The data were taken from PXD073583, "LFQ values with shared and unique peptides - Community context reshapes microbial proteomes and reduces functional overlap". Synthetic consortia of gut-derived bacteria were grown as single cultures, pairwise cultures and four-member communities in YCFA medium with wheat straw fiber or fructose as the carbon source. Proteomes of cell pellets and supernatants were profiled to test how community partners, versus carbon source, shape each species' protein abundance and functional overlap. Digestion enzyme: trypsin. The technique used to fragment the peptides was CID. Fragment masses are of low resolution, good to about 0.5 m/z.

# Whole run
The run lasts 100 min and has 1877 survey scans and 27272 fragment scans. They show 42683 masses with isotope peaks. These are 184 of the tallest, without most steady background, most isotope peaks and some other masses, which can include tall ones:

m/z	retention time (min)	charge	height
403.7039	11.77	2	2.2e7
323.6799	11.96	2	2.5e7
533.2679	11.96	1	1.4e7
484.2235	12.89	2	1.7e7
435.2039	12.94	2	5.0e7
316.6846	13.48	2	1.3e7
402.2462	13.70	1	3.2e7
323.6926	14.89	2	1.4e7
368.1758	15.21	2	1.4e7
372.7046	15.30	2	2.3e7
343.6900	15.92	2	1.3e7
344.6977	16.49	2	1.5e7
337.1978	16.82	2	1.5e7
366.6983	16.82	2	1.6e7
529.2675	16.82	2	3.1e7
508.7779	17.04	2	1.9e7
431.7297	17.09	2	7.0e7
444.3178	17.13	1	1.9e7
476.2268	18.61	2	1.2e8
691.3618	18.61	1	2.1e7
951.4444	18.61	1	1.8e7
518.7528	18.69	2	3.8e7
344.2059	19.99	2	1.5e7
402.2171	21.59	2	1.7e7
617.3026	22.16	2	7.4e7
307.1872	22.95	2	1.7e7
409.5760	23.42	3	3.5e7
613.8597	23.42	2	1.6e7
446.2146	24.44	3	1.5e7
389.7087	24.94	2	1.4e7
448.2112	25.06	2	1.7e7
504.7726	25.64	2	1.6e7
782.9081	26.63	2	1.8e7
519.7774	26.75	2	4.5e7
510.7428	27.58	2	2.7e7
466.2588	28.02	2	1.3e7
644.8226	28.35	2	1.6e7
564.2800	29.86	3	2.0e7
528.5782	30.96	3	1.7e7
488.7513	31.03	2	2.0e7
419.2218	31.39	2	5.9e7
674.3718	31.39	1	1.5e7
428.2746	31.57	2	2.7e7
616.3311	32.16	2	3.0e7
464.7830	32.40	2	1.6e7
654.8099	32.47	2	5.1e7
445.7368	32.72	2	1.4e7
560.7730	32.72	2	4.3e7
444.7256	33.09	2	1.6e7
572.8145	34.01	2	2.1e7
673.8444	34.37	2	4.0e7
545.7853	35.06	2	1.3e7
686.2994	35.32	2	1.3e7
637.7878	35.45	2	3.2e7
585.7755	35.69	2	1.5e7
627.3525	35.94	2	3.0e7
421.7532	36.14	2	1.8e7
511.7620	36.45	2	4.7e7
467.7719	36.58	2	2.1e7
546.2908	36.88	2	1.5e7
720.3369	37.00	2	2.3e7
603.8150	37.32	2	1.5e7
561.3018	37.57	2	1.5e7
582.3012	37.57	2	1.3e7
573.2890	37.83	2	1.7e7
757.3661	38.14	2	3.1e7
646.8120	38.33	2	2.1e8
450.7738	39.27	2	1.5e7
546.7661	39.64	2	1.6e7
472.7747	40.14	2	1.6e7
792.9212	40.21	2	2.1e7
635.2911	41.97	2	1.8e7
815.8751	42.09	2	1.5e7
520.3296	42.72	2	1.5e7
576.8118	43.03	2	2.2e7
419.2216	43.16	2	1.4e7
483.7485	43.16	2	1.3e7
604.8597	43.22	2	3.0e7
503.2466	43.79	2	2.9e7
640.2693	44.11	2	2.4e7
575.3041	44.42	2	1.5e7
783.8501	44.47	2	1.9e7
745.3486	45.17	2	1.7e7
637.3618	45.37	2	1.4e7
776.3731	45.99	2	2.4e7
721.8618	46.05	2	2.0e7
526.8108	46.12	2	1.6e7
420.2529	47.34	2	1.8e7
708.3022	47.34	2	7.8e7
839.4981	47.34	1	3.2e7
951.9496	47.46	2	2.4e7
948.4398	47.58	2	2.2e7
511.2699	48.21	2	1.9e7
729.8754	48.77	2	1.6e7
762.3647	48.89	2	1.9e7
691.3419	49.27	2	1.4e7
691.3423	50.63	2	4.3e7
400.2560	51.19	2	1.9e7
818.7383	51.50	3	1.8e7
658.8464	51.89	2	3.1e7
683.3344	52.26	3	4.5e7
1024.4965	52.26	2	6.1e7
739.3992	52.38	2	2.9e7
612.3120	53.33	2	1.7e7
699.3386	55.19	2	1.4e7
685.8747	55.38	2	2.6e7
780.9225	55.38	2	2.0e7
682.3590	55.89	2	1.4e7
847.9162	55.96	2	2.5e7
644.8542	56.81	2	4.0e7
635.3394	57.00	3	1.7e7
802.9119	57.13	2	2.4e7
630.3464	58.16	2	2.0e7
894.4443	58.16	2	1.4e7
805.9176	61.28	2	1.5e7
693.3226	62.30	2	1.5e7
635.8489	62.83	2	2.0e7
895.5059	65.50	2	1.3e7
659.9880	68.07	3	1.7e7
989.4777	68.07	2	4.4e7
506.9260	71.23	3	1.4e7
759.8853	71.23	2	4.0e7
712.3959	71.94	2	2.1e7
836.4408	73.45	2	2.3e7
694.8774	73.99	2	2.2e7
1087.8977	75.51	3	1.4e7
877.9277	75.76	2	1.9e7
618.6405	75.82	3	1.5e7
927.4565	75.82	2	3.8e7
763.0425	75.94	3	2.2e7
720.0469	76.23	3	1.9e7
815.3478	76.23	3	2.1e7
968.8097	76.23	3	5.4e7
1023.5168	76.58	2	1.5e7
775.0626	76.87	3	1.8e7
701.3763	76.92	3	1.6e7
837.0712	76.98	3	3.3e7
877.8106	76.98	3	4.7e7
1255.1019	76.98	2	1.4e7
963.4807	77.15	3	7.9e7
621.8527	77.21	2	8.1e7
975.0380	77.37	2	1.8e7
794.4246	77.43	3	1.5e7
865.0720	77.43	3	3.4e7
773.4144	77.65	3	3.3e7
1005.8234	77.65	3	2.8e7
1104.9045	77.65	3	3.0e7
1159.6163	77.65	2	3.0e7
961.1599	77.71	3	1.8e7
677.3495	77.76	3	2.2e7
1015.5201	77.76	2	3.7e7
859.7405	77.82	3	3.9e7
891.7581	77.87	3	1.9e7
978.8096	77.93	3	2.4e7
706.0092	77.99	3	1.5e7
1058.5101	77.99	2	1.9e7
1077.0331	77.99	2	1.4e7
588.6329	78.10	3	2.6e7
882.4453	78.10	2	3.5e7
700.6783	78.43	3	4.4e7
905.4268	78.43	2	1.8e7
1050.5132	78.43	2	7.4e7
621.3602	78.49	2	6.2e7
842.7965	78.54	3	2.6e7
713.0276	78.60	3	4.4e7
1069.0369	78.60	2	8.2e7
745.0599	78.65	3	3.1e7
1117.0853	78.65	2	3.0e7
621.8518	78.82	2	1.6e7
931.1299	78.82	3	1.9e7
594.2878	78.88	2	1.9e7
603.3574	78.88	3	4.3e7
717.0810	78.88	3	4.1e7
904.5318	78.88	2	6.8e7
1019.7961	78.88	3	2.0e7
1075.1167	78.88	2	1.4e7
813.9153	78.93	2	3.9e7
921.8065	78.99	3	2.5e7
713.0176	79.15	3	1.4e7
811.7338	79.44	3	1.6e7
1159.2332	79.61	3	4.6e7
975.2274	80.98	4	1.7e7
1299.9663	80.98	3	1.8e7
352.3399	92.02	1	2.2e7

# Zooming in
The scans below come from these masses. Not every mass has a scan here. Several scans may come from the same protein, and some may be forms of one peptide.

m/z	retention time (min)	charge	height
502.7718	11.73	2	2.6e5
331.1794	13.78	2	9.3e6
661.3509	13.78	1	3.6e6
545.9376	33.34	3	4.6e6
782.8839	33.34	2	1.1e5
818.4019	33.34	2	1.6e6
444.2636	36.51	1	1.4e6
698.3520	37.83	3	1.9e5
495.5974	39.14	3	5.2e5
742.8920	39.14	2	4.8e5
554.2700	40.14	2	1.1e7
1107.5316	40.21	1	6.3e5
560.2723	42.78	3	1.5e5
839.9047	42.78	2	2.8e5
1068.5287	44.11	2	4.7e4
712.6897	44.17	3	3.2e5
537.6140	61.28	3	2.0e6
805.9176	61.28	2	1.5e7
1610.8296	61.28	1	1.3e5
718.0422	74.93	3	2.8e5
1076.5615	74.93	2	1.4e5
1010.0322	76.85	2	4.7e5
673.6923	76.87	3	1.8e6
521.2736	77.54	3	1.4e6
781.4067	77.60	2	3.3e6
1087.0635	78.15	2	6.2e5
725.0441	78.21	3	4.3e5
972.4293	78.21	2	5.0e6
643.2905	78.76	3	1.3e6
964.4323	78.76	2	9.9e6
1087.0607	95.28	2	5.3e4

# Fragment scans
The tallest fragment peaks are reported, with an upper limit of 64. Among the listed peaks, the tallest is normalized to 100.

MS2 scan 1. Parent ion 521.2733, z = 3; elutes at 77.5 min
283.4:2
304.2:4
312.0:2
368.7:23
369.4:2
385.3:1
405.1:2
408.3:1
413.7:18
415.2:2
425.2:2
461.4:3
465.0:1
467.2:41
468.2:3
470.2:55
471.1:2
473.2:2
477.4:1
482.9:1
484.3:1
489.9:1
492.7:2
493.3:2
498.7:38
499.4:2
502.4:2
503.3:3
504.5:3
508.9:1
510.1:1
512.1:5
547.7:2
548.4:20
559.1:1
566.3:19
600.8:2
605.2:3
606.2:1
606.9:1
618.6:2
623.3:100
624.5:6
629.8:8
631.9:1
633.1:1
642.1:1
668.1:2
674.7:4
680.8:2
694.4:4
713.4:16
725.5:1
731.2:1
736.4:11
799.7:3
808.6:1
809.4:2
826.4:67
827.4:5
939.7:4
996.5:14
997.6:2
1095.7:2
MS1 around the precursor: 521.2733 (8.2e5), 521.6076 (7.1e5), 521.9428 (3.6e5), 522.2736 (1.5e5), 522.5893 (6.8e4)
Peak identities: 304.2 [y2 +ER], 467.2 [y3 +Y], 566.3 [y4 +V], 623.3 [y5 +G], 736.4 [y6 +I], 368.7 [y6²⁺], 713.4 [b7], 826.4 [b8 +L], 413.7 [b8²⁺], 470.2 [b9²⁺ +I], 996.5 [b10 +G], 498.7 [b10²⁺], 1095.7 [b11 +V], 629.8 [b12²⁺ +Y], 694.4 [b13²⁺ +E], 809.4 [b8-NH3], 548.4 [b11²⁺ or y4-H2O], 468.2 [y3 iso1], 624.5 [y5 iso1], 827.4 [b8 iso1], 997.6 [b10 iso1]
Proposed peptide: NPAMLDALIGVYER, 0.99
From: Glucose-6-phosphate isomerase (pgi, A0A1M5WR47, Butyrivibrio fibrisolvens)

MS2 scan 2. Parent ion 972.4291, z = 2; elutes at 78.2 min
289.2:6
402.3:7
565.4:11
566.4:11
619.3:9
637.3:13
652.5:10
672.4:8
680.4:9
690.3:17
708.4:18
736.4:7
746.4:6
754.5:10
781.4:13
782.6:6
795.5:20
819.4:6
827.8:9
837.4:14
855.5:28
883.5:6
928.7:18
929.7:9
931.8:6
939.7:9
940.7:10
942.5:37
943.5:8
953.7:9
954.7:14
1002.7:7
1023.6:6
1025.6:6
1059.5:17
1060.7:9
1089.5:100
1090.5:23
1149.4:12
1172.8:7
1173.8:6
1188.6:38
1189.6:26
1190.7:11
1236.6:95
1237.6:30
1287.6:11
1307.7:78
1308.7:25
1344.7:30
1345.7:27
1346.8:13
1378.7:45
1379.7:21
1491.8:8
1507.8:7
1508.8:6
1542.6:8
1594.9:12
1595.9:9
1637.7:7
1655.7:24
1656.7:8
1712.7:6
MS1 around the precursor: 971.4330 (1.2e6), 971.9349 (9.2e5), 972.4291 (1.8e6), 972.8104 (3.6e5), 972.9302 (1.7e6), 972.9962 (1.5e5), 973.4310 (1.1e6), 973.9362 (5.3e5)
Peak identities: 289.2 [y3 +GGR], 402.3 [y4 +I], 565.4 [y5 +Y], 680.4 [y6 +D], 795.5 [y7 +D], 942.5 [y8 +M(+15.99)], 1089.5 [y9 +F], 1236.6 [y10 +F], 1307.7 [y11 +A], 1378.7 [y12 +A], 1491.8 [y13 +L], 746.4 [y13²⁺], 566.4 [b5], 637.3 [b6 +A], 708.4 [b7 +A], 855.5 [b8 +F], 1002.7 [b9 +F], 1149.4 [b10 +M(+15.99)], 1379.7 [b12 +DD], 1542.6 [b13 +Y], 1655.7 [b14 +I], 1712.7 [b15 +G], 619.3 [b6-H2O], 690.3 [b7-H2O], 837.4 [b8-H2O], 943.5 [y8 iso1], 1090.5 [y9 iso1], 1237.6 [y10 iso1], 1308.7 [y11 iso1], 1656.7 [b14 iso1]
Proposed peptide: SSDYLAAFFM(+15.99)DDYIGGR, 0.99
From: Glucose-6-phosphate isomerase (pgi, A0A1M5WR47, Butyrivibrio fibrisolvens)

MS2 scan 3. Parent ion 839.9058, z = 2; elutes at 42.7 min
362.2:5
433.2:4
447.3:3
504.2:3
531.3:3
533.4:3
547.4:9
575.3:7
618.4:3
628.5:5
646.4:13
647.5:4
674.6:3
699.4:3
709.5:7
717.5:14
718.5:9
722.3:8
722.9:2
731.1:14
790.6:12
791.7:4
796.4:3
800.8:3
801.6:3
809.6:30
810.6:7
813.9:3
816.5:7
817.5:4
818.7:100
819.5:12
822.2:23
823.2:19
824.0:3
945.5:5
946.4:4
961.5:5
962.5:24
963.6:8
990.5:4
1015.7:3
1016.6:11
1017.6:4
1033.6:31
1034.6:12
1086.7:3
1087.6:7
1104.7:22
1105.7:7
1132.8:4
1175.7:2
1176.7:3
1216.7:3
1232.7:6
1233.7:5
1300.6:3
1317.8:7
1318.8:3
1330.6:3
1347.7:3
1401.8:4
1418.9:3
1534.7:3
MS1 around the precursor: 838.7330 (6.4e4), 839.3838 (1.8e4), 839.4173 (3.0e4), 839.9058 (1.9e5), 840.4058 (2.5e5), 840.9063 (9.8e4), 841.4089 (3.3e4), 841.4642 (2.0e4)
Peak identities: 362.2 [y3 +TNK], 433.2 [y4 +A], 547.4 [y5 +N], 962.5 [y8 +EDK(+43.01)], 1033.6 [y9 +A], 1104.7 [y10 +A], 1175.7 [y11 +A], 1232.7 [y12 +G], 1347.7 [y13 +D], 674.6 [y13²⁺], 731.1 [y14²⁺ +L], 447.3 [b4], 504.2 [b5 +G], 575.3 [b6 +A], 646.4 [b7 +A], 717.5 [b8 +A], 961.5 [b10 +ED], 1132.8 [b11 +K(+43.01)], 1317.8 [b13 +NA], 1418.9 [b14 +T], 816.5 [y7-NH3], 945.5 [y8-NH3], 1015.7 [y9-H2O], 1016.6 [y9-NH3], 1086.7 [y10-H2O], 1087.6 [y10-NH3], 1330.6 [y13-NH3], 628.5 [b7-H2O], 699.4 [b8-H2O], 1300.6 [b13-NH3], 1401.8 [b14-NH3], 618.4 [a7], 647.5 [b7 iso1], 817.5 [y7-NH3 iso1], 963.6 [y8 iso1], 1017.6 [y9-NH3 iso1], 1034.6 [y9 iso1], 1105.7 [y10 iso1], 1233.7 [y12 iso1], 1318.8 [b13 iso1]
Proposed peptide: AFLDGAAAEDK(+43.01)NATNK, 0.90
From: Glucose-6-phosphate isomerase (pgi, A0A1M5WR47, Butyrivibrio fibrisolvens)

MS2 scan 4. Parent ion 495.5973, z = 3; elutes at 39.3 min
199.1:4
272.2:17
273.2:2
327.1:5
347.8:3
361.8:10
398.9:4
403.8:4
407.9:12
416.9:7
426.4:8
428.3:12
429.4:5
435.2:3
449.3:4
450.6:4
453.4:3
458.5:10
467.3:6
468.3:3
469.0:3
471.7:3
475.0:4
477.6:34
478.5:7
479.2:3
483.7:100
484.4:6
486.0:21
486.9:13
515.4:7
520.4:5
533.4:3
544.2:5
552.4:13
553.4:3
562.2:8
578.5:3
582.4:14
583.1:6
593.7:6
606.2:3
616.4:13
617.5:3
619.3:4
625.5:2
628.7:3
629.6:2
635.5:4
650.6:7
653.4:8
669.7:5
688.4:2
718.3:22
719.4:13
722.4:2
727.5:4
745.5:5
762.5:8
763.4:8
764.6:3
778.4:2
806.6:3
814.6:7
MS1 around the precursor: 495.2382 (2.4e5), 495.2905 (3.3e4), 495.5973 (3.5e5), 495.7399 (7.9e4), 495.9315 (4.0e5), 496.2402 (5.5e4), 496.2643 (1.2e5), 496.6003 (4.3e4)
Peak identities: 428.3 [y4], 515.4 [y5 +S], 616.4 [y6 +T], 745.5 [y7 +E], 467.3 [y9²⁺ +TS], 453.4 [b4], 653.4 [b6 +VT], 486.0 [b9²⁺ +SET], 407.9 [y8-H2O²⁺], 458.5 [y9-H2O²⁺], 361.8 [b7-H2O²⁺], 426.4 [b8-H2O²⁺], 552.4 [b5 or y11²⁺], 429.4 [y4 iso1], 617.5 [y6 iso1]
Proposed peptide: HMIAVTSETSPLAK, 0.98
From: Glucose-6-phosphate isomerase (pgi, A0A1M5WR47, Butyrivibrio fibrisolvens)

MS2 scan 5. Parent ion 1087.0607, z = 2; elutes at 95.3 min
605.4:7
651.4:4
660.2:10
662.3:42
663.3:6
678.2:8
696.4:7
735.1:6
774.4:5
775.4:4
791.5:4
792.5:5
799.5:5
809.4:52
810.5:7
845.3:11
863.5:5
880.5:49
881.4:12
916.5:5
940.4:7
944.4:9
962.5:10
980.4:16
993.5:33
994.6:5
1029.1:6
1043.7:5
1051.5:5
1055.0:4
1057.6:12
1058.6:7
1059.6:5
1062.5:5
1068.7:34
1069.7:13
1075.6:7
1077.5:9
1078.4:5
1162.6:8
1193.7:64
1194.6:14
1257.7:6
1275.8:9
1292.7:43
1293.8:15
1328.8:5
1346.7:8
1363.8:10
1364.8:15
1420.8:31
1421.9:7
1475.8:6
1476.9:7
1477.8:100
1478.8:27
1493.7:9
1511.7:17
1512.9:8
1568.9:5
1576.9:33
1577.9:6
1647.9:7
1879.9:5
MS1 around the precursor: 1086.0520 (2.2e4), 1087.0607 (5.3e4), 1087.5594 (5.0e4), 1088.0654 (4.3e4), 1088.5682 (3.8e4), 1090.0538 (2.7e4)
Peak identities: 605.4 [y5], 662.3 [y6 +G], 809.4 [y7 +F], 880.5 [y8 +A], 993.5 [y9 +L], 1193.7 [y11 +LS], 1292.7 [y12 +V], 1363.8 [y13 +A], 1420.8 [y14 +G], 1477.8 [y15 +G], 1576.9 [y16 +V], 696.4 [b7], 881.4 [b10 +GGA], 980.4 [b11 +V], 1364.8 [b15], 1511.7 [b16 +F], 1568.9 [b17 +G], 1879.9 [b20 +PDV], 791.5 [y7-H2O], 1062.5 [y10-H2O], 962.5 [b11-H2O], 1075.6 [b12-H2O], 1162.6 [b13-H2O], 1493.7 [b16-H2O], 1275.8 [y12-NH3 or b14-H2O], 1346.7 [b15-H2O or y13-NH3], 663.3 [y6 iso1], 994.6 [y9 iso1], 1194.6 [y11 iso1], 1293.8 [y12 iso1], 1421.9 [y14 iso1], 1478.8 [y15 iso1], 1512.9 [b16 iso1], 1577.9 [y16 iso1]
Proposed peptide: YSSTSAVGGAVLSLAFGPDVFK, 0.99
From: Glucose-6-phosphate isomerase (pgi, A0A1M5WR47, Butyrivibrio fibrisolvens)

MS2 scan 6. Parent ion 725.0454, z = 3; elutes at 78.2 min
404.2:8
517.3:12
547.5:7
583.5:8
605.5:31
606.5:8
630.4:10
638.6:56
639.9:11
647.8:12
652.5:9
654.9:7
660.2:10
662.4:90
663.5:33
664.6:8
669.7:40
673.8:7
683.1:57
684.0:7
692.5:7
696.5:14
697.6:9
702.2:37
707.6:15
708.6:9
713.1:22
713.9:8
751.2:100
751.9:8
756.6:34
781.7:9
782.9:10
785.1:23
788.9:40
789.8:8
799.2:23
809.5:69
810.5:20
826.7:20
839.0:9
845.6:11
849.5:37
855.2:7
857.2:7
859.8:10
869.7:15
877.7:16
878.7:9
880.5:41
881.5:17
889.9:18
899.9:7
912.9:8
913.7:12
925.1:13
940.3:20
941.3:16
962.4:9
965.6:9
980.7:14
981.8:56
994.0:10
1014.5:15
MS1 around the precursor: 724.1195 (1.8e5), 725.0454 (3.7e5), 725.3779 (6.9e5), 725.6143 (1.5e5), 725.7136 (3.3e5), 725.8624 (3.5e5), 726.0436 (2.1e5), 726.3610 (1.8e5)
Same neutral mass as scan 5, in a different charge state, but 17 min earlier. The peaks in common include that scan's b7, b11, y5, y6, y7 and y8.
Peak identities: 605.5 [y5], 662.4 [y6 +G], 809.5 [y7 +F], 880.5 [y8 +A], 788.9 [y16²⁺], 962.4 [y20²⁺], 696.5 [b7], 980.7 [b11], 547.5 [b12²⁺ +L], 683.1 [b15²⁺ +SLA], 756.6 [b16²⁺ +F], 785.1 [b17²⁺ +G], 606.5 [y5 iso1], 663.5 [y6 iso1]
Proposed peptide: YSSTSAVGGAVLSLAFGPDVFK, 0.99
From: Glucose-6-phosphate isomerase (pgi, A0A1M5WR47, Butyrivibrio fibrisolvens)

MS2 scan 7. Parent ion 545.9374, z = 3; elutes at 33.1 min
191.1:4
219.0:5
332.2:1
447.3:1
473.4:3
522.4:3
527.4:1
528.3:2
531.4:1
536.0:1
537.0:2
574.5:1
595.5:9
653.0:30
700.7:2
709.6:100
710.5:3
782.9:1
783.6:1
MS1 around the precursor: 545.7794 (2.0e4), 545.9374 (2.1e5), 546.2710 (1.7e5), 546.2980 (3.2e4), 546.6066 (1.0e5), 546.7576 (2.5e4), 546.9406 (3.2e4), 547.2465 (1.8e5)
Peak identities: 595.5 [y12²⁺], 653.0 [y13²⁺ +D], 709.6 [y14²⁺ +L], 473.4 [y14³⁺], 219.0 [b2 +AF], 332.2 [b3 +L], 191.1 [a2]
Proposed peptide: AFLDGAAAEDKNATNK, 0.90
From: Glucose-6-phosphate isomerase (pgi, A0A1M5WR47, Butyrivibrio fibrisolvens)

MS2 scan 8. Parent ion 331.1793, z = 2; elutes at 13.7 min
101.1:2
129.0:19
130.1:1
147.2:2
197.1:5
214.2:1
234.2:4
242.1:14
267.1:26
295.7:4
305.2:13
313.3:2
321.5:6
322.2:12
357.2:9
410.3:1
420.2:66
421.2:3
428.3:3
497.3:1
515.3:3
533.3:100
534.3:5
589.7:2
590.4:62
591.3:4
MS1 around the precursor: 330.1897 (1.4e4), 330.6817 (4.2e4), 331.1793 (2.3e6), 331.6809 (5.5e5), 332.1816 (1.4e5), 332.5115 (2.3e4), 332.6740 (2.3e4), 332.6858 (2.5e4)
Peak identities: 147.2 [y1 +K], 234.2 [y2 +S], 305.2 [y3 +A], 420.2 [y4 +D], 533.3 [y5 +L], 267.1 [y5²⁺], 590.4 [y6 +G], 295.7 [y6²⁺], 129.0 [b2 +AG], 242.1 [b3 +L], 357.2 [b4 +D], 428.3 [b5 +A], 101.1 [a2], 214.2 [a3], 322.2 [prec-H2O²⁺], 421.2 [y4 iso1], 534.3 [y5 iso1], 591.3 [y6 iso1]
Proposed peptide: AGLDASK, 0.99
From: Glucose-6-phosphate isomerase (pgi, A0A1M5WR47, Butyrivibrio fibrisolvens)

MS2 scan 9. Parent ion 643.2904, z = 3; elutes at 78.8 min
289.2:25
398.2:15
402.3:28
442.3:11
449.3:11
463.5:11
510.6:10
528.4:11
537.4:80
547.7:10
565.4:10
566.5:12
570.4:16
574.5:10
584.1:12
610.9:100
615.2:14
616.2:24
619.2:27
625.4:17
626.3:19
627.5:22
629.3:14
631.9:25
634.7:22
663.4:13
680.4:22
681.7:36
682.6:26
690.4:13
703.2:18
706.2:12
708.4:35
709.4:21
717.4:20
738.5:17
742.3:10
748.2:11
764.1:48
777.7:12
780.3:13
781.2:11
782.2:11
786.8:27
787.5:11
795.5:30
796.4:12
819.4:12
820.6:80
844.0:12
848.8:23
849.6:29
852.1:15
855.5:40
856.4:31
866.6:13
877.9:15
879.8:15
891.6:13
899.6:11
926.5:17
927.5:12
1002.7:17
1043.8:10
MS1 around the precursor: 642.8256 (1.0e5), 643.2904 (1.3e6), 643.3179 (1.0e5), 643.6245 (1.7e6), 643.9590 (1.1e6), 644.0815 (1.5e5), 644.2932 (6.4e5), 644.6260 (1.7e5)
Relative to scan 2, this peptide measures about 15.99 Da lighter. The peaks in common include scan 2's b7, b8, y3, y4, y5, y6 and y7. Moved by the same mass, divided by the ion's charge: that scan's y8 to 926.5, y13²⁺ to 738.5.
Peak identities: 289.2 [y3 +GGR], 402.3 [y4 +I], 565.4 [y5 +Y], 680.4 [y6 +D], 795.5 [y7 +D], 926.5 [y8 +M], 537.4 [y9²⁺ +F], 610.9 [y10²⁺ +F], 681.7 [y12²⁺ +AA], 738.5 [y13²⁺ +L], 708.4 [b7], 855.5 [b8 +F], 764.1 [b13²⁺], 820.6 [b14²⁺ +I], 663.4 [y6-NH3], 796.4 [y7 iso1], 927.5 [y8 iso1]
Proposed peptide: SSDYLAAFFMDDYIGGR, 0.99
From: Glucose-6-phosphate isomerase (pgi, A0A1M5WR47, Butyrivibrio fibrisolvens)

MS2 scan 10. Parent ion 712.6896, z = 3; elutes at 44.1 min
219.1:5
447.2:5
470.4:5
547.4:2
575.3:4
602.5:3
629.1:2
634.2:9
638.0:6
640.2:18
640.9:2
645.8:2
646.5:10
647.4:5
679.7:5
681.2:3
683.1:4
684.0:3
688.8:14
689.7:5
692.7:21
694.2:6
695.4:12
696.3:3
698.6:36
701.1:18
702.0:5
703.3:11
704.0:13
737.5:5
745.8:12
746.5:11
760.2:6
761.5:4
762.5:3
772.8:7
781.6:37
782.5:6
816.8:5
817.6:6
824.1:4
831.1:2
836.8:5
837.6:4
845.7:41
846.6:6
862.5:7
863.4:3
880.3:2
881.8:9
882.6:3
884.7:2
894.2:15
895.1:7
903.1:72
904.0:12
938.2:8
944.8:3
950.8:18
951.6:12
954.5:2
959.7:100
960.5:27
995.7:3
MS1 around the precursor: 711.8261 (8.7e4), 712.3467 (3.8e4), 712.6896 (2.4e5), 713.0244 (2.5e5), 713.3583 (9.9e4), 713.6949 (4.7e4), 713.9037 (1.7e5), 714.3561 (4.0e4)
Compared with scan 3, this peptide measures about 457.25 Da heavier. Shared peaks include that scan's b4 and b6. Shifted by that mass, divided by the ion's charge: that scan's y13²⁺ to 903.1 (y17²⁺ here), y14²⁺ to 959.7 (y18²⁺ here).
Peak identities: 761.5 [y6], 862.5 [y7 +T], 645.8 [y11²⁺], 781.6 [y14²⁺ +AAE], 845.7 [y16²⁺ +GA], 903.1 [y17²⁺ +D], 959.7 [y18²⁺ +L], 640.2 [y18³⁺], 219.1 [b2 +AF], 447.2 [b4 +LD], 575.3 [b6 +GA], 688.8 [b14²⁺], 831.1 [b16²⁺ +NK(+43.01)], 995.7 [b19²⁺ +DLT], 894.2 [y17-H2O²⁺], 745.8 [y13²⁺ or b15²⁺], 863.4 [y7 iso1]
Proposed peptide: AFLDGAAAEDKNATNK(+43.01)DLTK, 0.85
From: Glucose-6-phosphate isomerase (pgi, A0A1M5WR47, Butyrivibrio fibrisolvens)

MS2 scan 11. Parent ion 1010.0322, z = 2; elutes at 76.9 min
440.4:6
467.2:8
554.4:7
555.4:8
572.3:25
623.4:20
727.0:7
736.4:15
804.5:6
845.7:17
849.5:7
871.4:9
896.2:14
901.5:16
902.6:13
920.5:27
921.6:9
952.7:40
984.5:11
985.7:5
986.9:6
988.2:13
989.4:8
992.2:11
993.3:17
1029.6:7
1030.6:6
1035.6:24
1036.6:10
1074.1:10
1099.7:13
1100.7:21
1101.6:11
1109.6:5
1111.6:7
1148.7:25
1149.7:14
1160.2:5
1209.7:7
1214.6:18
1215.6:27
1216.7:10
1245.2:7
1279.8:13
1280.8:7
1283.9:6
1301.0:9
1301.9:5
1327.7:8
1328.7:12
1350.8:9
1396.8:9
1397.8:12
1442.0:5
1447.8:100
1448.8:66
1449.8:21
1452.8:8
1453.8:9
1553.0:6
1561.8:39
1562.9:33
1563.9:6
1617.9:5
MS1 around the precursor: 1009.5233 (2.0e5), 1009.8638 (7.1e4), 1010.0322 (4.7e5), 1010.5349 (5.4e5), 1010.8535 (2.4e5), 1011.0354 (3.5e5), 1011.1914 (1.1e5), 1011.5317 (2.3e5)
Compared with scan 1, this peptide measures about 457.25 Da heavier. Shared peaks include scan 1's y3, y5 and y6. Moved by the same mass: scan 1's b8 to 1283.9 (b12 here), b10 to 1453.8 (b14 here), b11 to 1553.0 (b15 here).
Peak identities: 467.2 [y3 +YER], 623.4 [y5 +GV], 736.4 [y6 +I], 849.5 [y7 +L], 920.5 [y8 +A], 1035.6 [y9 +D], 1148.7 [y10 +L], 1279.8 [y11 +M], 1350.8 [y12 +A], 1447.8 [y13 +P], 1561.8 [y14 +N], 845.7 [y15²⁺ +K], 896.2 [y16²⁺ +T], 952.7 [y17²⁺ +L], 572.3 [b5], 871.4 [b8 +PAM], 984.5 [b9 +L], 1099.7 [b10 +D], 1283.9 [b12 +AL], 1396.8 [b13 +I], 1453.8 [b14 +G], 1553.0 [b15 +V], 440.4 [b4-H2O], 554.4 [b5-H2O], 555.4 [b5-NH3], 921.6 [y8 iso1], 985.7 [b9 iso1], 1036.6 [y9 iso1], 1149.7 [y10 iso1], 1280.8 [y11 iso1], 1448.8 [y13 iso1], 1562.9 [y14 iso1]
Proposed peptide: DLTKNPAMLDALIGVYER, 0.99
From: Glucose-6-phosphate isomerase (pgi, A0A1M5WR47, Butyrivibrio fibrisolvens)

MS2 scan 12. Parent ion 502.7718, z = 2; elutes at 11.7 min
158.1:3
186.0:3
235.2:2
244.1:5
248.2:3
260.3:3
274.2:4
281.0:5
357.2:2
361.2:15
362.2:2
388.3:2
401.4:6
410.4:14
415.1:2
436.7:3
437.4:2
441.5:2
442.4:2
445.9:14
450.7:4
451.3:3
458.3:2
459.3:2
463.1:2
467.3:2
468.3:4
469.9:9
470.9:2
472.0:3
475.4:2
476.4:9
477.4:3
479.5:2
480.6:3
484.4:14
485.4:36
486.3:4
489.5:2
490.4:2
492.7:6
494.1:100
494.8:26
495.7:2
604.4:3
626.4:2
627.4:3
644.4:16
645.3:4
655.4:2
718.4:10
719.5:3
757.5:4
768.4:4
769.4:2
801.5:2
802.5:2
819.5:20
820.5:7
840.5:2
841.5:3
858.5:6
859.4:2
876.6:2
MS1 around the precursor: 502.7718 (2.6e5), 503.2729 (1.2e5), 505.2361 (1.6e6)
Peak identities: 248.2 [y2 +TK], 361.2 [y3 +L], 476.4 [y4 +D], 604.4 [y5 +K], 718.4 [y6 +N], 819.5 [y7 +T], 410.4 [y7²⁺], 445.9 [y8²⁺ +A], 186.0 [b2 +NA], 644.4 [b6], 757.5 [b7 +L], 858.5 [b8 +T], 458.3 [y4-H2O], 459.3 [y4-NH3], 626.4 [b6-H2O], 627.4 [b6-NH3], 840.5 [b8-H2O], 841.5 [b8-NH3], 158.1 [a2], 494.1 [prec-H2O²⁺], 362.2 [y3 iso1], 477.4 [y4 iso1], 645.3 [b6 iso1], 719.5 [y6 iso1], 820.5 [y7 iso1], 859.4 [b8 iso1]
Proposed peptide: NATNKDLTK, 0.99
From: Glucose-6-phosphate isomerase (pgi, A0A1M5WR47, Butyrivibrio fibrisolvens)

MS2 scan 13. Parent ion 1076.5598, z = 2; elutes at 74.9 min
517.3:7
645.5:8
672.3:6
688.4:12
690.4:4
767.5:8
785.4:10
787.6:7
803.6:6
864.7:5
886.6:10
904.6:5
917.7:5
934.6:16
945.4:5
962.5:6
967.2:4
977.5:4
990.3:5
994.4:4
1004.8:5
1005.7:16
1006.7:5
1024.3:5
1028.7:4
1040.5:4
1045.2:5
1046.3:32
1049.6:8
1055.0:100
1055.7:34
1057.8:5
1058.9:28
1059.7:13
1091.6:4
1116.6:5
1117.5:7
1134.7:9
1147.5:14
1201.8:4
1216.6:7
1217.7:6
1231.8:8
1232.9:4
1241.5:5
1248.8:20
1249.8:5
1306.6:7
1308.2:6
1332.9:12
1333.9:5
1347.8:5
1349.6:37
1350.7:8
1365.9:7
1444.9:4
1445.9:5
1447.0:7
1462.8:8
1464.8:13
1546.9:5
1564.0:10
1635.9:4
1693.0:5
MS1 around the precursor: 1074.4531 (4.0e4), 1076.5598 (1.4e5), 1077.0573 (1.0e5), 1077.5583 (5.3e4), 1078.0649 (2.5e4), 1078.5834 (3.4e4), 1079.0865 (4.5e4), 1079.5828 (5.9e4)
Peak identities: 517.3 [y5], 688.4 [y6 +K(+43.01)], 787.6 [y7 +V], 934.6 [y8 +F], 1005.7 [y9 +A], 1134.7 [y10 +E], 1248.8 [y11 +N], 1349.6 [y12 +T], 1462.8 [y13 +L], 1564.0 [y14 +T], 1693.0 [y15 +E], 1004.8 [y18²⁺ +TTL], 690.4 [b7], 803.6 [b8 +L], 904.6 [b9 +T], 1147.5 [b11 +NE], 1365.9 [b13 +AF], 1464.8 [b14 +V], 1635.9 [b15 +K(+43.01)], 917.7 [y8-NH3], 1116.6 [y10-H2O], 1231.8 [y11-NH3], 1444.9 [y13-H2O], 1445.9 [y13-NH3], 1546.9 [y14-NH3], 672.3 [b7-H2O], 785.4 [b8-H2O], 886.6 [b9-H2O], 1347.8 [b13-H2O], 1006.7 [y9 iso1], 1232.9 [y11-NH3 iso1], 1249.8 [y11 iso1], 1350.7 [y12 iso1]
Proposed peptide: SGTTLETLTNEAFVK(+43.01)DALAK, 0.90
From: Glucose-6-phosphate isomerase (pgi, A0A1M5WR47, Butyrivibrio fibrisolvens)

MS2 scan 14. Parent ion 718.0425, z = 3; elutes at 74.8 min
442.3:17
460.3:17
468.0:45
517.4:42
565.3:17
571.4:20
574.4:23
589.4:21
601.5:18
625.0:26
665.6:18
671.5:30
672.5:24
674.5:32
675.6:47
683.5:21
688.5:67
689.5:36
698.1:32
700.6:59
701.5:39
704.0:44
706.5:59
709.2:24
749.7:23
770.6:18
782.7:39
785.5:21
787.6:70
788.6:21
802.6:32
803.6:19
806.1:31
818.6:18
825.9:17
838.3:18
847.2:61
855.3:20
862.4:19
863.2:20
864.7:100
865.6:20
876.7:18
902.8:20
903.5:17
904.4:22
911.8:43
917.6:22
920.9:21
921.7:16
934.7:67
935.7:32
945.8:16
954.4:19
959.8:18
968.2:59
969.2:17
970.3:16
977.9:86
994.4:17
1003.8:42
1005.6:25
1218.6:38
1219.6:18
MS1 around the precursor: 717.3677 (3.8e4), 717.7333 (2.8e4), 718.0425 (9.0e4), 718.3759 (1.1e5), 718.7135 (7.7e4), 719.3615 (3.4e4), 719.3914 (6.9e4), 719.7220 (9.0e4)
The same neutral mass as scan 13, in a different charge state and at about the same time. Recurring here: scan 13's y5, y6, y7, y8 and y9.
Peak identities: 517.4 [y5], 688.5 [y6 +K(+43.01)], 787.6 [y7 +V], 934.7 [y8 +F], 468.0 [y8²⁺], 1005.6 [y9 +A], 625.0 [y11²⁺ +NE], 675.6 [y12²⁺ +T], 782.7 [y14²⁺ +TL], 847.2 [y15²⁺ +E], 954.4 [y17²⁺ +TL], 460.3 [b5], 589.4 [b6 +E], 574.4 [b11²⁺], 1218.6 [b12 +A], 683.5 [b13²⁺ +F], 818.6 [b15²⁺ +VK(+43.01)], 911.8 [b17²⁺ +DA], 968.2 [b18²⁺ +L], 1003.8 [b19²⁺ +A], 671.5 [y6-NH3], 917.6 [y8-NH3], 442.3 [b5-H2O], 571.4 [b6-H2O], 785.5 [b8-H2O], 674.5 [b13-H2O²⁺], 565.3 [b11-H2O²⁺ or y15³⁺], 689.5 [y6 iso1], 788.6 [y7 iso1], 935.7 [y8 iso1], 1219.6 [b12 iso1]
Proposed peptide: SGTTLETLTNEAFVK(+43.01)DALAK, 0.90
From: Glucose-6-phosphate isomerase (pgi, A0A1M5WR47, Butyrivibrio fibrisolvens)

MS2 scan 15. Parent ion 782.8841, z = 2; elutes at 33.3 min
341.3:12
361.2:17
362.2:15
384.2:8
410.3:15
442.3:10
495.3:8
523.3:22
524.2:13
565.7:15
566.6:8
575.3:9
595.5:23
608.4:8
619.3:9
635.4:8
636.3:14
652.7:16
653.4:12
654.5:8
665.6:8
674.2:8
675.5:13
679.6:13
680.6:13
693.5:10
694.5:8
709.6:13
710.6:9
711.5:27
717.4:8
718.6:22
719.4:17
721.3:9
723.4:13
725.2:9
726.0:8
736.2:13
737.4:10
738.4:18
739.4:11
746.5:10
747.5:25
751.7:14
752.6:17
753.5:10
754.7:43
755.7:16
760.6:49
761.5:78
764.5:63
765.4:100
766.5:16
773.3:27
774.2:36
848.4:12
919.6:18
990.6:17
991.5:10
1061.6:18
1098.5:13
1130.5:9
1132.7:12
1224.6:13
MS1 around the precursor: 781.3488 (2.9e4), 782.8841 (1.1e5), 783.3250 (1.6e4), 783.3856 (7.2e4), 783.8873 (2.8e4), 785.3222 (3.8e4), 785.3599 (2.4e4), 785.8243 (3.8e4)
Relative to scan 3, the neutral mass is about 114.04 Da lighter. Moved by the same mass: scan 3's y9 to 919.6 (y8 here), y10 to 990.6 (y9 here), y11 to 1061.6 (y10 here).
Peak identities: 675.5 [y6], 919.6 [y8 +ED], 990.6 [y9 +A], 1061.6 [y10 +A], 595.5 [y12²⁺ +GA], 709.6 [y14²⁺ +LD], 575.3 [b6], 1132.7 [y11 or b11], 774.2 [prec-H2O²⁺], 991.5 [y9 iso1]
Proposed peptide: FLDGAAAEDKNATNK, 0.99
From: Glucose-6-phosphate isomerase (pgi, A0A1M5WR47, Butyrivibrio fibrisolvens)

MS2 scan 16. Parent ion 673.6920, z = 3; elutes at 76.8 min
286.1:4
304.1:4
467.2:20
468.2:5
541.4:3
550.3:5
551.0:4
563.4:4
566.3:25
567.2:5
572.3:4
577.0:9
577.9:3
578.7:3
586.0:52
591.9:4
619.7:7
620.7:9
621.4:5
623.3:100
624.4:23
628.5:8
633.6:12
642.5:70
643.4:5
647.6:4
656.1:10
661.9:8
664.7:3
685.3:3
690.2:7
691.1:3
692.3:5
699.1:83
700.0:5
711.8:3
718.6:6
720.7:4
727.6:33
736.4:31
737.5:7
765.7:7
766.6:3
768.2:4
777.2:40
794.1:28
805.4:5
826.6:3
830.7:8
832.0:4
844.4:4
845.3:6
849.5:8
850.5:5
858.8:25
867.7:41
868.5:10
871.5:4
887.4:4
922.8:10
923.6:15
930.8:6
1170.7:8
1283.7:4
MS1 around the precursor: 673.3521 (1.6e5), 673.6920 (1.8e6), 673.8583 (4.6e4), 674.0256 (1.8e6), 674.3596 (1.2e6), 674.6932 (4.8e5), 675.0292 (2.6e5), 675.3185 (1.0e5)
Same neutral mass as scan 11, at another charge and at about the same time. Shared peaks include that scan's b5, b8, b12, y3, y5, y6 and y7.
Peak identities: 304.1 [y2 +ER], 467.2 [y3 +Y], 566.3 [y4 +V], 623.3 [y5 +G], 736.4 [y6 +I], 849.5 [y7 +L], 572.3 [b5], 871.5 [b8 +PAM], 550.3 [b10²⁺ +LD], 1170.7 [b11 +A], 586.0 [b11²⁺], 1283.7 [b12 +L], 642.5 [b12²⁺], 699.1 [b13²⁺ +I], 727.6 [b14²⁺ +G], 777.2 [b15²⁺ +V], 858.8 [b16²⁺ +Y], 922.8 [b17²⁺ +E], 577.0 [b11-H2O²⁺], 633.6 [b12-H2O²⁺], 468.2 [y3 iso1], 567.2 [y4 iso1], 624.4 [y5 iso1], 737.5 [y6 iso1], 850.5 [y7 iso1]
Proposed peptide: DLTKNPAMLDALIGVYER, 0.99
From: Glucose-6-phosphate isomerase (pgi, A0A1M5WR47, Butyrivibrio fibrisolvens)

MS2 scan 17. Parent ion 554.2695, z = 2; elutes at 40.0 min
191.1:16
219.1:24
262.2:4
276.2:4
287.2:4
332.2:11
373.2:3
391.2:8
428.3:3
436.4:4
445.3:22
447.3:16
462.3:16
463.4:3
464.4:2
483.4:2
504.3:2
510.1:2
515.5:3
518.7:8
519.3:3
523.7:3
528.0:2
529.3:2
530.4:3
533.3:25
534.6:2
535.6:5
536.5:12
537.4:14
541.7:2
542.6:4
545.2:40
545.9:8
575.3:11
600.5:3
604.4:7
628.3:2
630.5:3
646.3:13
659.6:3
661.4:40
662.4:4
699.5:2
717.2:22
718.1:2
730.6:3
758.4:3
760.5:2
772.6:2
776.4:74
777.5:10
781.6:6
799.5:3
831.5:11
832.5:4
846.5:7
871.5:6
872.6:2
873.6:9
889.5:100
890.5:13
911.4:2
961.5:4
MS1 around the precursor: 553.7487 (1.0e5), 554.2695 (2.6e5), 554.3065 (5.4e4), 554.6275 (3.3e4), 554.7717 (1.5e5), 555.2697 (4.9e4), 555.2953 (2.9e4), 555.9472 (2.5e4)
Relative to scan 3, the neutral mass is about 571.27 Da lighter. Recurring here: scan 3's b4, b5, b6, b7 and b10. Moved by the same mass: that scan's y8 to 391.2 (y3 here), y9 to 462.3 (y4 here), y10 to 533.3 (y5 here), y11 to 604.4 (y6 here), y12 to 661.4 (y7 here).
Peak identities: 262.2 [y2 +DK], 391.2 [y3 +E], 462.3 [y4 +A], 533.3 [y5 +A], 604.4 [y6 +A], 661.4 [y7 +G], 776.4 [y8 +D], 889.5 [y9 +L], 518.7 [y10²⁺ +F], 219.1 [b2 +AF], 332.2 [b3 +L], 447.3 [b4 +D], 504.3 [b5 +G], 575.3 [b6 +A], 646.3 [b7 +A], 846.5 [b9 +AE], 961.5 [b10 +D], 373.2 [y3-H2O], 758.4 [y8-H2O], 871.5 [y9-H2O], 628.3 [b7-H2O], 191.1 [a2], 445.3 [y9²⁺ or y4-NH3], 545.2 [prec-H2O²⁺], 463.4 [y4 iso1], 662.4 [y7 iso1], 777.5 [y8 iso1], 872.6 [y9-H2O iso1], 890.5 [y9 iso1]
Proposed peptide: AFLDGAAAEDK, 0.99
From: Glucose-6-phosphate isomerase (pgi, A0A1M5WR47, Butyrivibrio fibrisolvens)

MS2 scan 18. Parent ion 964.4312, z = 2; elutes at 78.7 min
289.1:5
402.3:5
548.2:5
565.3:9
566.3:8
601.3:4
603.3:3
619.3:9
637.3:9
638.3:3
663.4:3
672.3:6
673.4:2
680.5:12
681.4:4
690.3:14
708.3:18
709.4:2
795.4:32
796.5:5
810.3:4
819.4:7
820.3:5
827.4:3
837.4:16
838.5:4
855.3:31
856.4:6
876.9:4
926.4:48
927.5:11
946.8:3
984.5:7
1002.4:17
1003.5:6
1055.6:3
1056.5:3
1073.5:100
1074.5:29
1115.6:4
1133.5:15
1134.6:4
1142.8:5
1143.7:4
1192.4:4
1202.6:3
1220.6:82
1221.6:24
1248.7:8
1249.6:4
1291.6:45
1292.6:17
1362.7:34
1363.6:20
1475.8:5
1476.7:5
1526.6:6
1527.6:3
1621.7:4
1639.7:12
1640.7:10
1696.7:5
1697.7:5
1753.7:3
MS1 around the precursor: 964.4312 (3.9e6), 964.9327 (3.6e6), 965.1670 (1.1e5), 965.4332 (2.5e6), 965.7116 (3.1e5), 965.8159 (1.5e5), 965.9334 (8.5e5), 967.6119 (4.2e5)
Same neutral mass as scan 9, in a different charge state and at about the same time. The peaks in common include scan 9's b7, b8, y3, y4, y5, y6, y7 and y8.
Peak identities: 289.1 [y3 +GGR], 402.3 [y4 +I], 565.3 [y5 +Y], 680.5 [y6 +D], 795.4 [y7 +D], 926.4 [y8 +M], 1073.5 [y9 +F], 1220.6 [y10 +F], 1291.6 [y11 +A], 1362.7 [y12 +A], 1475.8 [y13 +L], 637.3 [b6], 708.3 [b7 +A], 855.3 [b8 +F], 1002.4 [b9 +F], 1133.5 [b10 +M], 1248.7 [b11 +D], 1363.6 [b12 +D], 1526.6 [b13 +Y], 1639.7 [b14 +I], 1696.7 [b15 +G], 663.4 [y6-NH3], 1055.6 [y9-H2O], 1202.6 [y10-H2O], 548.2 [b5-H2O], 619.3 [b6-H2O], 690.3 [b7-H2O], 837.4 [b8-H2O], 984.5 [b9-H2O], 1115.6 [b10-H2O], 827.4 [a8], 638.3 [b6 iso1], 681.4 [y6 iso1], 709.4 [b7 iso1], 796.5 [y7 iso1], 838.5 [b8-H2O iso1], 856.4 [b8 iso1], 927.5 [y8 iso1], 1003.5 [b9 iso1], 1074.5 [y9 iso1], 1134.6 [b10 iso1], 1221.6 [y10 iso1], 1249.6 [b11 iso1], 1292.6 [y11 iso1], 1476.7 [y13 iso1], 1527.6 [b13 iso1], 1640.7 [b14 iso1], 1697.7 [b15 iso1]
Proposed peptide: SSDYLAAFFMDDYIGGR, 0.99
From: Glucose-6-phosphate isomerase (pgi, A0A1M5WR47, Butyrivibrio fibrisolvens)

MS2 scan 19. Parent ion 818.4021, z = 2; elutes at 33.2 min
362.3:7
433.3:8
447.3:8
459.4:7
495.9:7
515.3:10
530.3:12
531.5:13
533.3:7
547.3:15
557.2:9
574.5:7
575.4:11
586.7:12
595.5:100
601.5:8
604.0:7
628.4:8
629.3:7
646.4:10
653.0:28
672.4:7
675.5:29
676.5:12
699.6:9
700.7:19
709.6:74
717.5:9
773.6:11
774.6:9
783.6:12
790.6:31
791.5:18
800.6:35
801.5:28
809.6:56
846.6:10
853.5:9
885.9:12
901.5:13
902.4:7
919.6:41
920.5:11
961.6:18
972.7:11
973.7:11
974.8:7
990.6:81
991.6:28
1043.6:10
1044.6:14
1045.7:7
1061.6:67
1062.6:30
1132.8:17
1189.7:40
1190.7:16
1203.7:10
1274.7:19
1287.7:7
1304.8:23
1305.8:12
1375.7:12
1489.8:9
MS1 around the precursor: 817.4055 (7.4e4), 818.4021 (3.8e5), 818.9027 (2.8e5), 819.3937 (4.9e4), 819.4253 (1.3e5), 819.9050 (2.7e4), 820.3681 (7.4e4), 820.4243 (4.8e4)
Same neutral mass as scan 7, at another charge and at about the same time. Recurring here: scan 7's y12²⁺, y13²⁺ and y14²⁺.
Peak identities: 362.3 [y3 +TNK], 433.3 [y4 +A], 547.3 [y5 +N], 675.5 [y6 +K], 790.6 [y7 +D], 919.6 [y8 +E], 990.6 [y9 +A], 495.9 [y9²⁺], 1061.6 [y10 +A], 531.5 [y10²⁺], 1132.8 [y11 +A], 1189.7 [y12 +G], 595.5 [y12²⁺], 1304.8 [y13 +D], 653.0 [y13²⁺], 709.6 [y14²⁺ +L], 447.3 [b4], 575.4 [b6 +GA], 646.4 [b7 +A], 717.5 [b8 +A], 846.6 [b9 +E], 961.6 [b10 +D], 1203.7 [b12 +KN], 1274.7 [b13 +A], 1375.7 [b14 +T], 1489.8 [b15 +N], 530.3 [y5-NH3], 901.5 [y8-H2O], 1043.6 [y10-H2O], 1044.6 [y10-NH3], 1287.7 [y13-NH3], 628.4 [b7-H2O], 809.6 [prec-H2O²⁺], 676.5 [y6 iso1], 791.5 [y7 iso1], 902.4 [y8-H2O iso1], 920.5 [y8 iso1], 991.6 [y9 iso1], 1045.7 [y10-NH3 iso1], 1062.6 [y10 iso1], 1190.7 [y12 iso1], 1305.8 [y13 iso1]
Proposed peptide: AFLDGAAAEDKNATNK, 0.99
From: Glucose-6-phosphate isomerase (pgi, A0A1M5WR47, Butyrivibrio fibrisolvens)

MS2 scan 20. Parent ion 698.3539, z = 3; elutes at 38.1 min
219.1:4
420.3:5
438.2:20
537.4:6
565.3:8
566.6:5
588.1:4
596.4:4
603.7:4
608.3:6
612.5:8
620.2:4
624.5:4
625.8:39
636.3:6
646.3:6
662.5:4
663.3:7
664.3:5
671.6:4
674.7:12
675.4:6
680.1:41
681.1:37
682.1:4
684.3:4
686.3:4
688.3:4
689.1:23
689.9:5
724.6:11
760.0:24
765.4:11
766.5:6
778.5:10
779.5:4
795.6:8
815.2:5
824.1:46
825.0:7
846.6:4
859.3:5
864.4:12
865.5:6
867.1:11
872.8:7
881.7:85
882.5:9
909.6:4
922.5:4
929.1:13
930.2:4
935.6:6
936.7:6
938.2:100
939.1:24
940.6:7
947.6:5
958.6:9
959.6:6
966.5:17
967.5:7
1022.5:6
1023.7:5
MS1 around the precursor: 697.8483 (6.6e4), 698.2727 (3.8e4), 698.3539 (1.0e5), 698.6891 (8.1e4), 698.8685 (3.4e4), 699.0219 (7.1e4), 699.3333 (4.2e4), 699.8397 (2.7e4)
Compared with scan 10, the neutral mass is about 43.01 Da lighter. Recurring here: scan 10's b2. Shifted by that mass, divided by the ion's charge: scan 10's y11²⁺ to 624.5, y14²⁺ to 760.0, y16²⁺ to 824.1, y17²⁺ to 881.7, y18²⁺ to 938.2.
Peak identities: 624.5 [y11²⁺], 689.1 [y12²⁺ +E], 724.6 [y13²⁺ +A], 760.0 [y14²⁺ +A], 795.6 [y15²⁺ +A], 824.1 [y16²⁺ +G], 881.7 [y17²⁺ +D], 938.2 [y18²⁺ +L], 625.8 [y18³⁺], 674.7 [y19³⁺ +F], 219.1 [b2 +AF], 646.3 [b7], 846.6 [b9 +AE], 867.1 [b17²⁺], 929.1 [y18-H2O²⁺], 680.1 [y12-H2O²⁺ or b14-NH3²⁺]
Proposed peptide: AFLDGAAAEDKNATNKDLTK, 0.99
From: Glucose-6-phosphate isomerase (pgi, A0A1M5WR47, Butyrivibrio fibrisolvens)

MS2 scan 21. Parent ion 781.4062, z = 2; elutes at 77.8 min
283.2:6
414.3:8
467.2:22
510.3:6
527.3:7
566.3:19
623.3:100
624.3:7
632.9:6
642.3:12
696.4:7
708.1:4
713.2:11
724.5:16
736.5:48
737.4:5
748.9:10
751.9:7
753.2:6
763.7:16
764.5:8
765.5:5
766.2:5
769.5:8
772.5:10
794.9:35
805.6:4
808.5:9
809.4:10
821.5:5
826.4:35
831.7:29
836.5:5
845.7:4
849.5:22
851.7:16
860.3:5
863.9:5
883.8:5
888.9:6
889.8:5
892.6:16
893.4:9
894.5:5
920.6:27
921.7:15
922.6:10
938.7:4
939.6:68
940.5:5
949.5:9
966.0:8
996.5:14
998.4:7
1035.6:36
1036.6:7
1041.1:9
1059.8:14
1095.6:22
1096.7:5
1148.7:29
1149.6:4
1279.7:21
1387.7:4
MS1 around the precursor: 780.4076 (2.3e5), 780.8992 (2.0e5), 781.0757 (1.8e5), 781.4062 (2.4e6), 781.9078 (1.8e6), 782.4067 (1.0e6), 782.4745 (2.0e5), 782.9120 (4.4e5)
Same neutral mass as scan 1, in a different charge state and at about the same time. The peaks in common include that scan's b7, b8, b10, b11, y3, y4, y5 and y6.
Peak identities: 467.2 [y3 +YER], 566.3 [y4 +V], 623.3 [y5 +G], 736.5 [y6 +I], 849.5 [y7 +L], 920.6 [y8 +A], 1035.6 [y9 +D], 1148.7 [y10 +L], 1279.7 [y11 +M], 724.5 [y13²⁺ +PA], 283.2 [b3 +NPA], 414.3 [b4 +M], 527.3 [b5 +L], 642.3 [b6 +D], 713.2 [b7 +A], 826.4 [b8 +L], 939.6 [b9 +I], 996.5 [b10 +G], 1095.6 [b11 +V], 1387.7 [b13 +YE], 510.3 [b5-NH3], 696.4 [b7-NH3], 809.4 [b8-NH3], 772.5 [prec-H2O²⁺], 737.4 [y6 iso1], 921.7 [y8 iso1], 940.5 [b9 iso1], 1036.6 [y9 iso1], 1096.7 [b11 iso1], 1149.6 [y10 iso1]
Proposed peptide: NPAMLDALIGVYER, 0.99
From: Glucose-6-phosphate isomerase (pgi, A0A1M5WR47, Butyrivibrio fibrisolvens)

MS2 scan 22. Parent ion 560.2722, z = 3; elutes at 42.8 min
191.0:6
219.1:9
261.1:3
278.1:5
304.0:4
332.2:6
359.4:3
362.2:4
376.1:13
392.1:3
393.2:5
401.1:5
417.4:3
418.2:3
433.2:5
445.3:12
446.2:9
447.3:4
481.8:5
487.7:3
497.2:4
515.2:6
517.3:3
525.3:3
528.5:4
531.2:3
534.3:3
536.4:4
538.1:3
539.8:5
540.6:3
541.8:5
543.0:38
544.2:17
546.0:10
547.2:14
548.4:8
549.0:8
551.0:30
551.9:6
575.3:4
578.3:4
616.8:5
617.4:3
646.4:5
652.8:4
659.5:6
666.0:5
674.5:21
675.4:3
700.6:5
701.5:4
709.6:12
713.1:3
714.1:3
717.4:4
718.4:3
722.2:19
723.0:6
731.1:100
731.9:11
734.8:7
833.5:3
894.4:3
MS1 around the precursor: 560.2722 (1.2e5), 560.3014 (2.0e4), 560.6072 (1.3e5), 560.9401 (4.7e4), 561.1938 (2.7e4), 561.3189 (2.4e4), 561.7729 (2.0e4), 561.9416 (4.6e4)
The same neutral mass as scan 3, in a different charge state and at about the same time. The peaks in common include that scan's b6, b7, b8, y3, y4, y5, y13²⁺ and y14²⁺.
Peak identities: 261.1 [y2 +NK], 362.2 [y3 +T], 433.2 [y4 +A], 547.2 [y5 +N], 833.5 [y7 +DK(+43.01)], 517.3 [y9²⁺ +AE], 616.8 [y12²⁺ +GAA], 674.5 [y13²⁺ +D], 731.1 [y14²⁺ +L], 219.1 [b2 +AF], 332.2 [b3 +L], 575.3 [b6 +DGA], 646.4 [b7 +A], 717.4 [b8 +A], 709.6 [b14²⁺], 191.0 [a2], 722.2 [y14-H2O²⁺ or y14-NH3²⁺]
Proposed peptide: AFLDGAAAEDK(+43.01)NATNK, 0.85
From: Glucose-6-phosphate isomerase (pgi, A0A1M5WR47, Butyrivibrio fibrisolvens)

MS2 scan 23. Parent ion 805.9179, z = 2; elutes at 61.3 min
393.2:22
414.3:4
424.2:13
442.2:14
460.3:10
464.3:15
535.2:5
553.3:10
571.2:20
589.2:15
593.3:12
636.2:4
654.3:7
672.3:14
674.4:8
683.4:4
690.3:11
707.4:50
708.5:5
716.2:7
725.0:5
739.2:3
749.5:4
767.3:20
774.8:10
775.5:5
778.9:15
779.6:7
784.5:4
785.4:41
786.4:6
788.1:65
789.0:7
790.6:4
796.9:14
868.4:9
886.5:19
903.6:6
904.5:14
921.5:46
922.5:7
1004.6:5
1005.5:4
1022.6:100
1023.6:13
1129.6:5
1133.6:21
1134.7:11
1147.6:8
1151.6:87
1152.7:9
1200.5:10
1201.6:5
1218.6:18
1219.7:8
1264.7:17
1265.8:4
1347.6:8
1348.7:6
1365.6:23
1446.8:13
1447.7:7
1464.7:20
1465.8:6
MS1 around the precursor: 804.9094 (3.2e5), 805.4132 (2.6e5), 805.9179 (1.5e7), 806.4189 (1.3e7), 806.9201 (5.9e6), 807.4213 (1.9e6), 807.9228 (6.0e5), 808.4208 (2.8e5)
Against scan 13, the neutral mass is about 541.28 Da lighter. Recurring here: scan 13's b7, b9, b11 and b14. Moved by the same mass: that scan's y8 to 393.2 (y3 here), y9 to 464.3 (y4 here), y10 to 593.3 (y5 here), y11 to 707.4 (y6 here), y13 to 921.5 (y8 here).
Peak identities: 393.2 [y3 +FVK], 464.3 [y4 +A], 593.3 [y5 +E], 707.4 [y6 +N], 921.5 [y8 +LT], 1022.6 [y9 +T], 1151.6 [y10 +E], 1264.7 [y11 +L], 683.4 [y12²⁺ +T], 460.3 [b5], 589.2 [b6 +E], 690.3 [b7 +T], 904.5 [b9 +LT], 1147.6 [b11 +NE], 1218.6 [b12 +A], 1464.7 [b14 +FV], 903.6 [y8-H2O], 1004.6 [y9-H2O], 1133.6 [y10-H2O], 674.4 [y12-H2O²⁺], 442.2 [b5-H2O], 571.2 [b6-H2O], 672.3 [b7-H2O], 785.4 [b8-H2O], 886.5 [b9-H2O], 1129.6 [b11-H2O], 1200.5 [b12-H2O], 775.5 [a8], 1365.6 [b13 or y12], 796.9 [prec-H2O²⁺], 708.5 [y6 iso1], 922.5 [y8 iso1], 1023.6 [y9 iso1], 1134.7 [y10-H2O iso1], 1152.7 [y10 iso1], 1219.7 [b12 iso1], 1265.8 [y11 iso1], 1465.8 [b14 iso1]
Proposed peptide: SGTTLETLTNEAFVK, 0.99
From: Glucose-6-phosphate isomerase (pgi, A0A1M5WR47, Butyrivibrio fibrisolvens)

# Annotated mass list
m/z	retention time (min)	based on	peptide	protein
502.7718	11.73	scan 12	NATNKDLTK	pgi
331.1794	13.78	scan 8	AGLDASK	pgi
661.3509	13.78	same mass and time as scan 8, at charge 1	AGLDASK	pgi
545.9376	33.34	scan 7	AFLDGAAAEDKNATNK	pgi
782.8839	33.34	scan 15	FLDGAAAEDKNATNK	pgi
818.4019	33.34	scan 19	AFLDGAAAEDKNATNK	pgi
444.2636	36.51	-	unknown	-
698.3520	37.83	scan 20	AFLDGAAAEDKNATNKDLTK	pgi
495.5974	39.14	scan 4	HMIAVTSETSPLAK	pgi
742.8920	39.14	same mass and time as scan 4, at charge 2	HMIAVTSETSPLAK	pgi
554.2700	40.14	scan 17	AFLDGAAAEDK	pgi
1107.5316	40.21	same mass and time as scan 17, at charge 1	AFLDGAAAEDK	pgi
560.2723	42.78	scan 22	AFLDGAAAEDK(+43.01)NATNK	pgi
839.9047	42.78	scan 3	AFLDGAAAEDK(+43.01)NATNK	pgi
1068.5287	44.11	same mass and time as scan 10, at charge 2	AFLDGAAAEDKNATNK(+43.01)DLTK	pgi
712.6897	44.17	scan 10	AFLDGAAAEDKNATNK(+43.01)DLTK	pgi
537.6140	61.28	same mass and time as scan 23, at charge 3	SGTTLETLTNEAFVK	pgi
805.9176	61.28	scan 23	SGTTLETLTNEAFVK	pgi
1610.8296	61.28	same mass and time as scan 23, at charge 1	SGTTLETLTNEAFVK	pgi
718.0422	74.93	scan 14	SGTTLETLTNEAFVK(+43.01)DALAK	pgi
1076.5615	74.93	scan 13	SGTTLETLTNEAFVK(+43.01)DALAK	pgi
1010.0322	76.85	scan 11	DLTKNPAMLDALIGVYER	pgi
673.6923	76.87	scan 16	DLTKNPAMLDALIGVYER	pgi
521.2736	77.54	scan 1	NPAMLDALIGVYER	pgi
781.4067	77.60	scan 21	NPAMLDALIGVYER	pgi
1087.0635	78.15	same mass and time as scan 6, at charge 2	YSSTSAVGGAVLSLAFGPDVFK	pgi
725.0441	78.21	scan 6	YSSTSAVGGAVLSLAFGPDVFK	pgi
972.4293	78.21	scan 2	SSDYLAAFFM(+15.99)DDYIGGR	pgi
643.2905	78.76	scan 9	SSDYLAAFFMDDYIGGR	pgi
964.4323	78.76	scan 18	SSDYLAAFFMDDYIGGR	pgi
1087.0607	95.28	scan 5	YSSTSAVGGAVLSLAFGPDVFK	pgi

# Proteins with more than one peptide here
- Scans 1, 2, 3, 4, 5, 6, 7, 8, 9, 10, 11, 12, 13, 14, 15, 16, 17, 18, 19, 20, 21, 22 and 23: 13 peptides of Glucose-6-phosphate isomerase (pgi, A0A1M5WR47, Butyrivibrio fibrisolvens). These scans cover residues 214-327 of its 527 residues.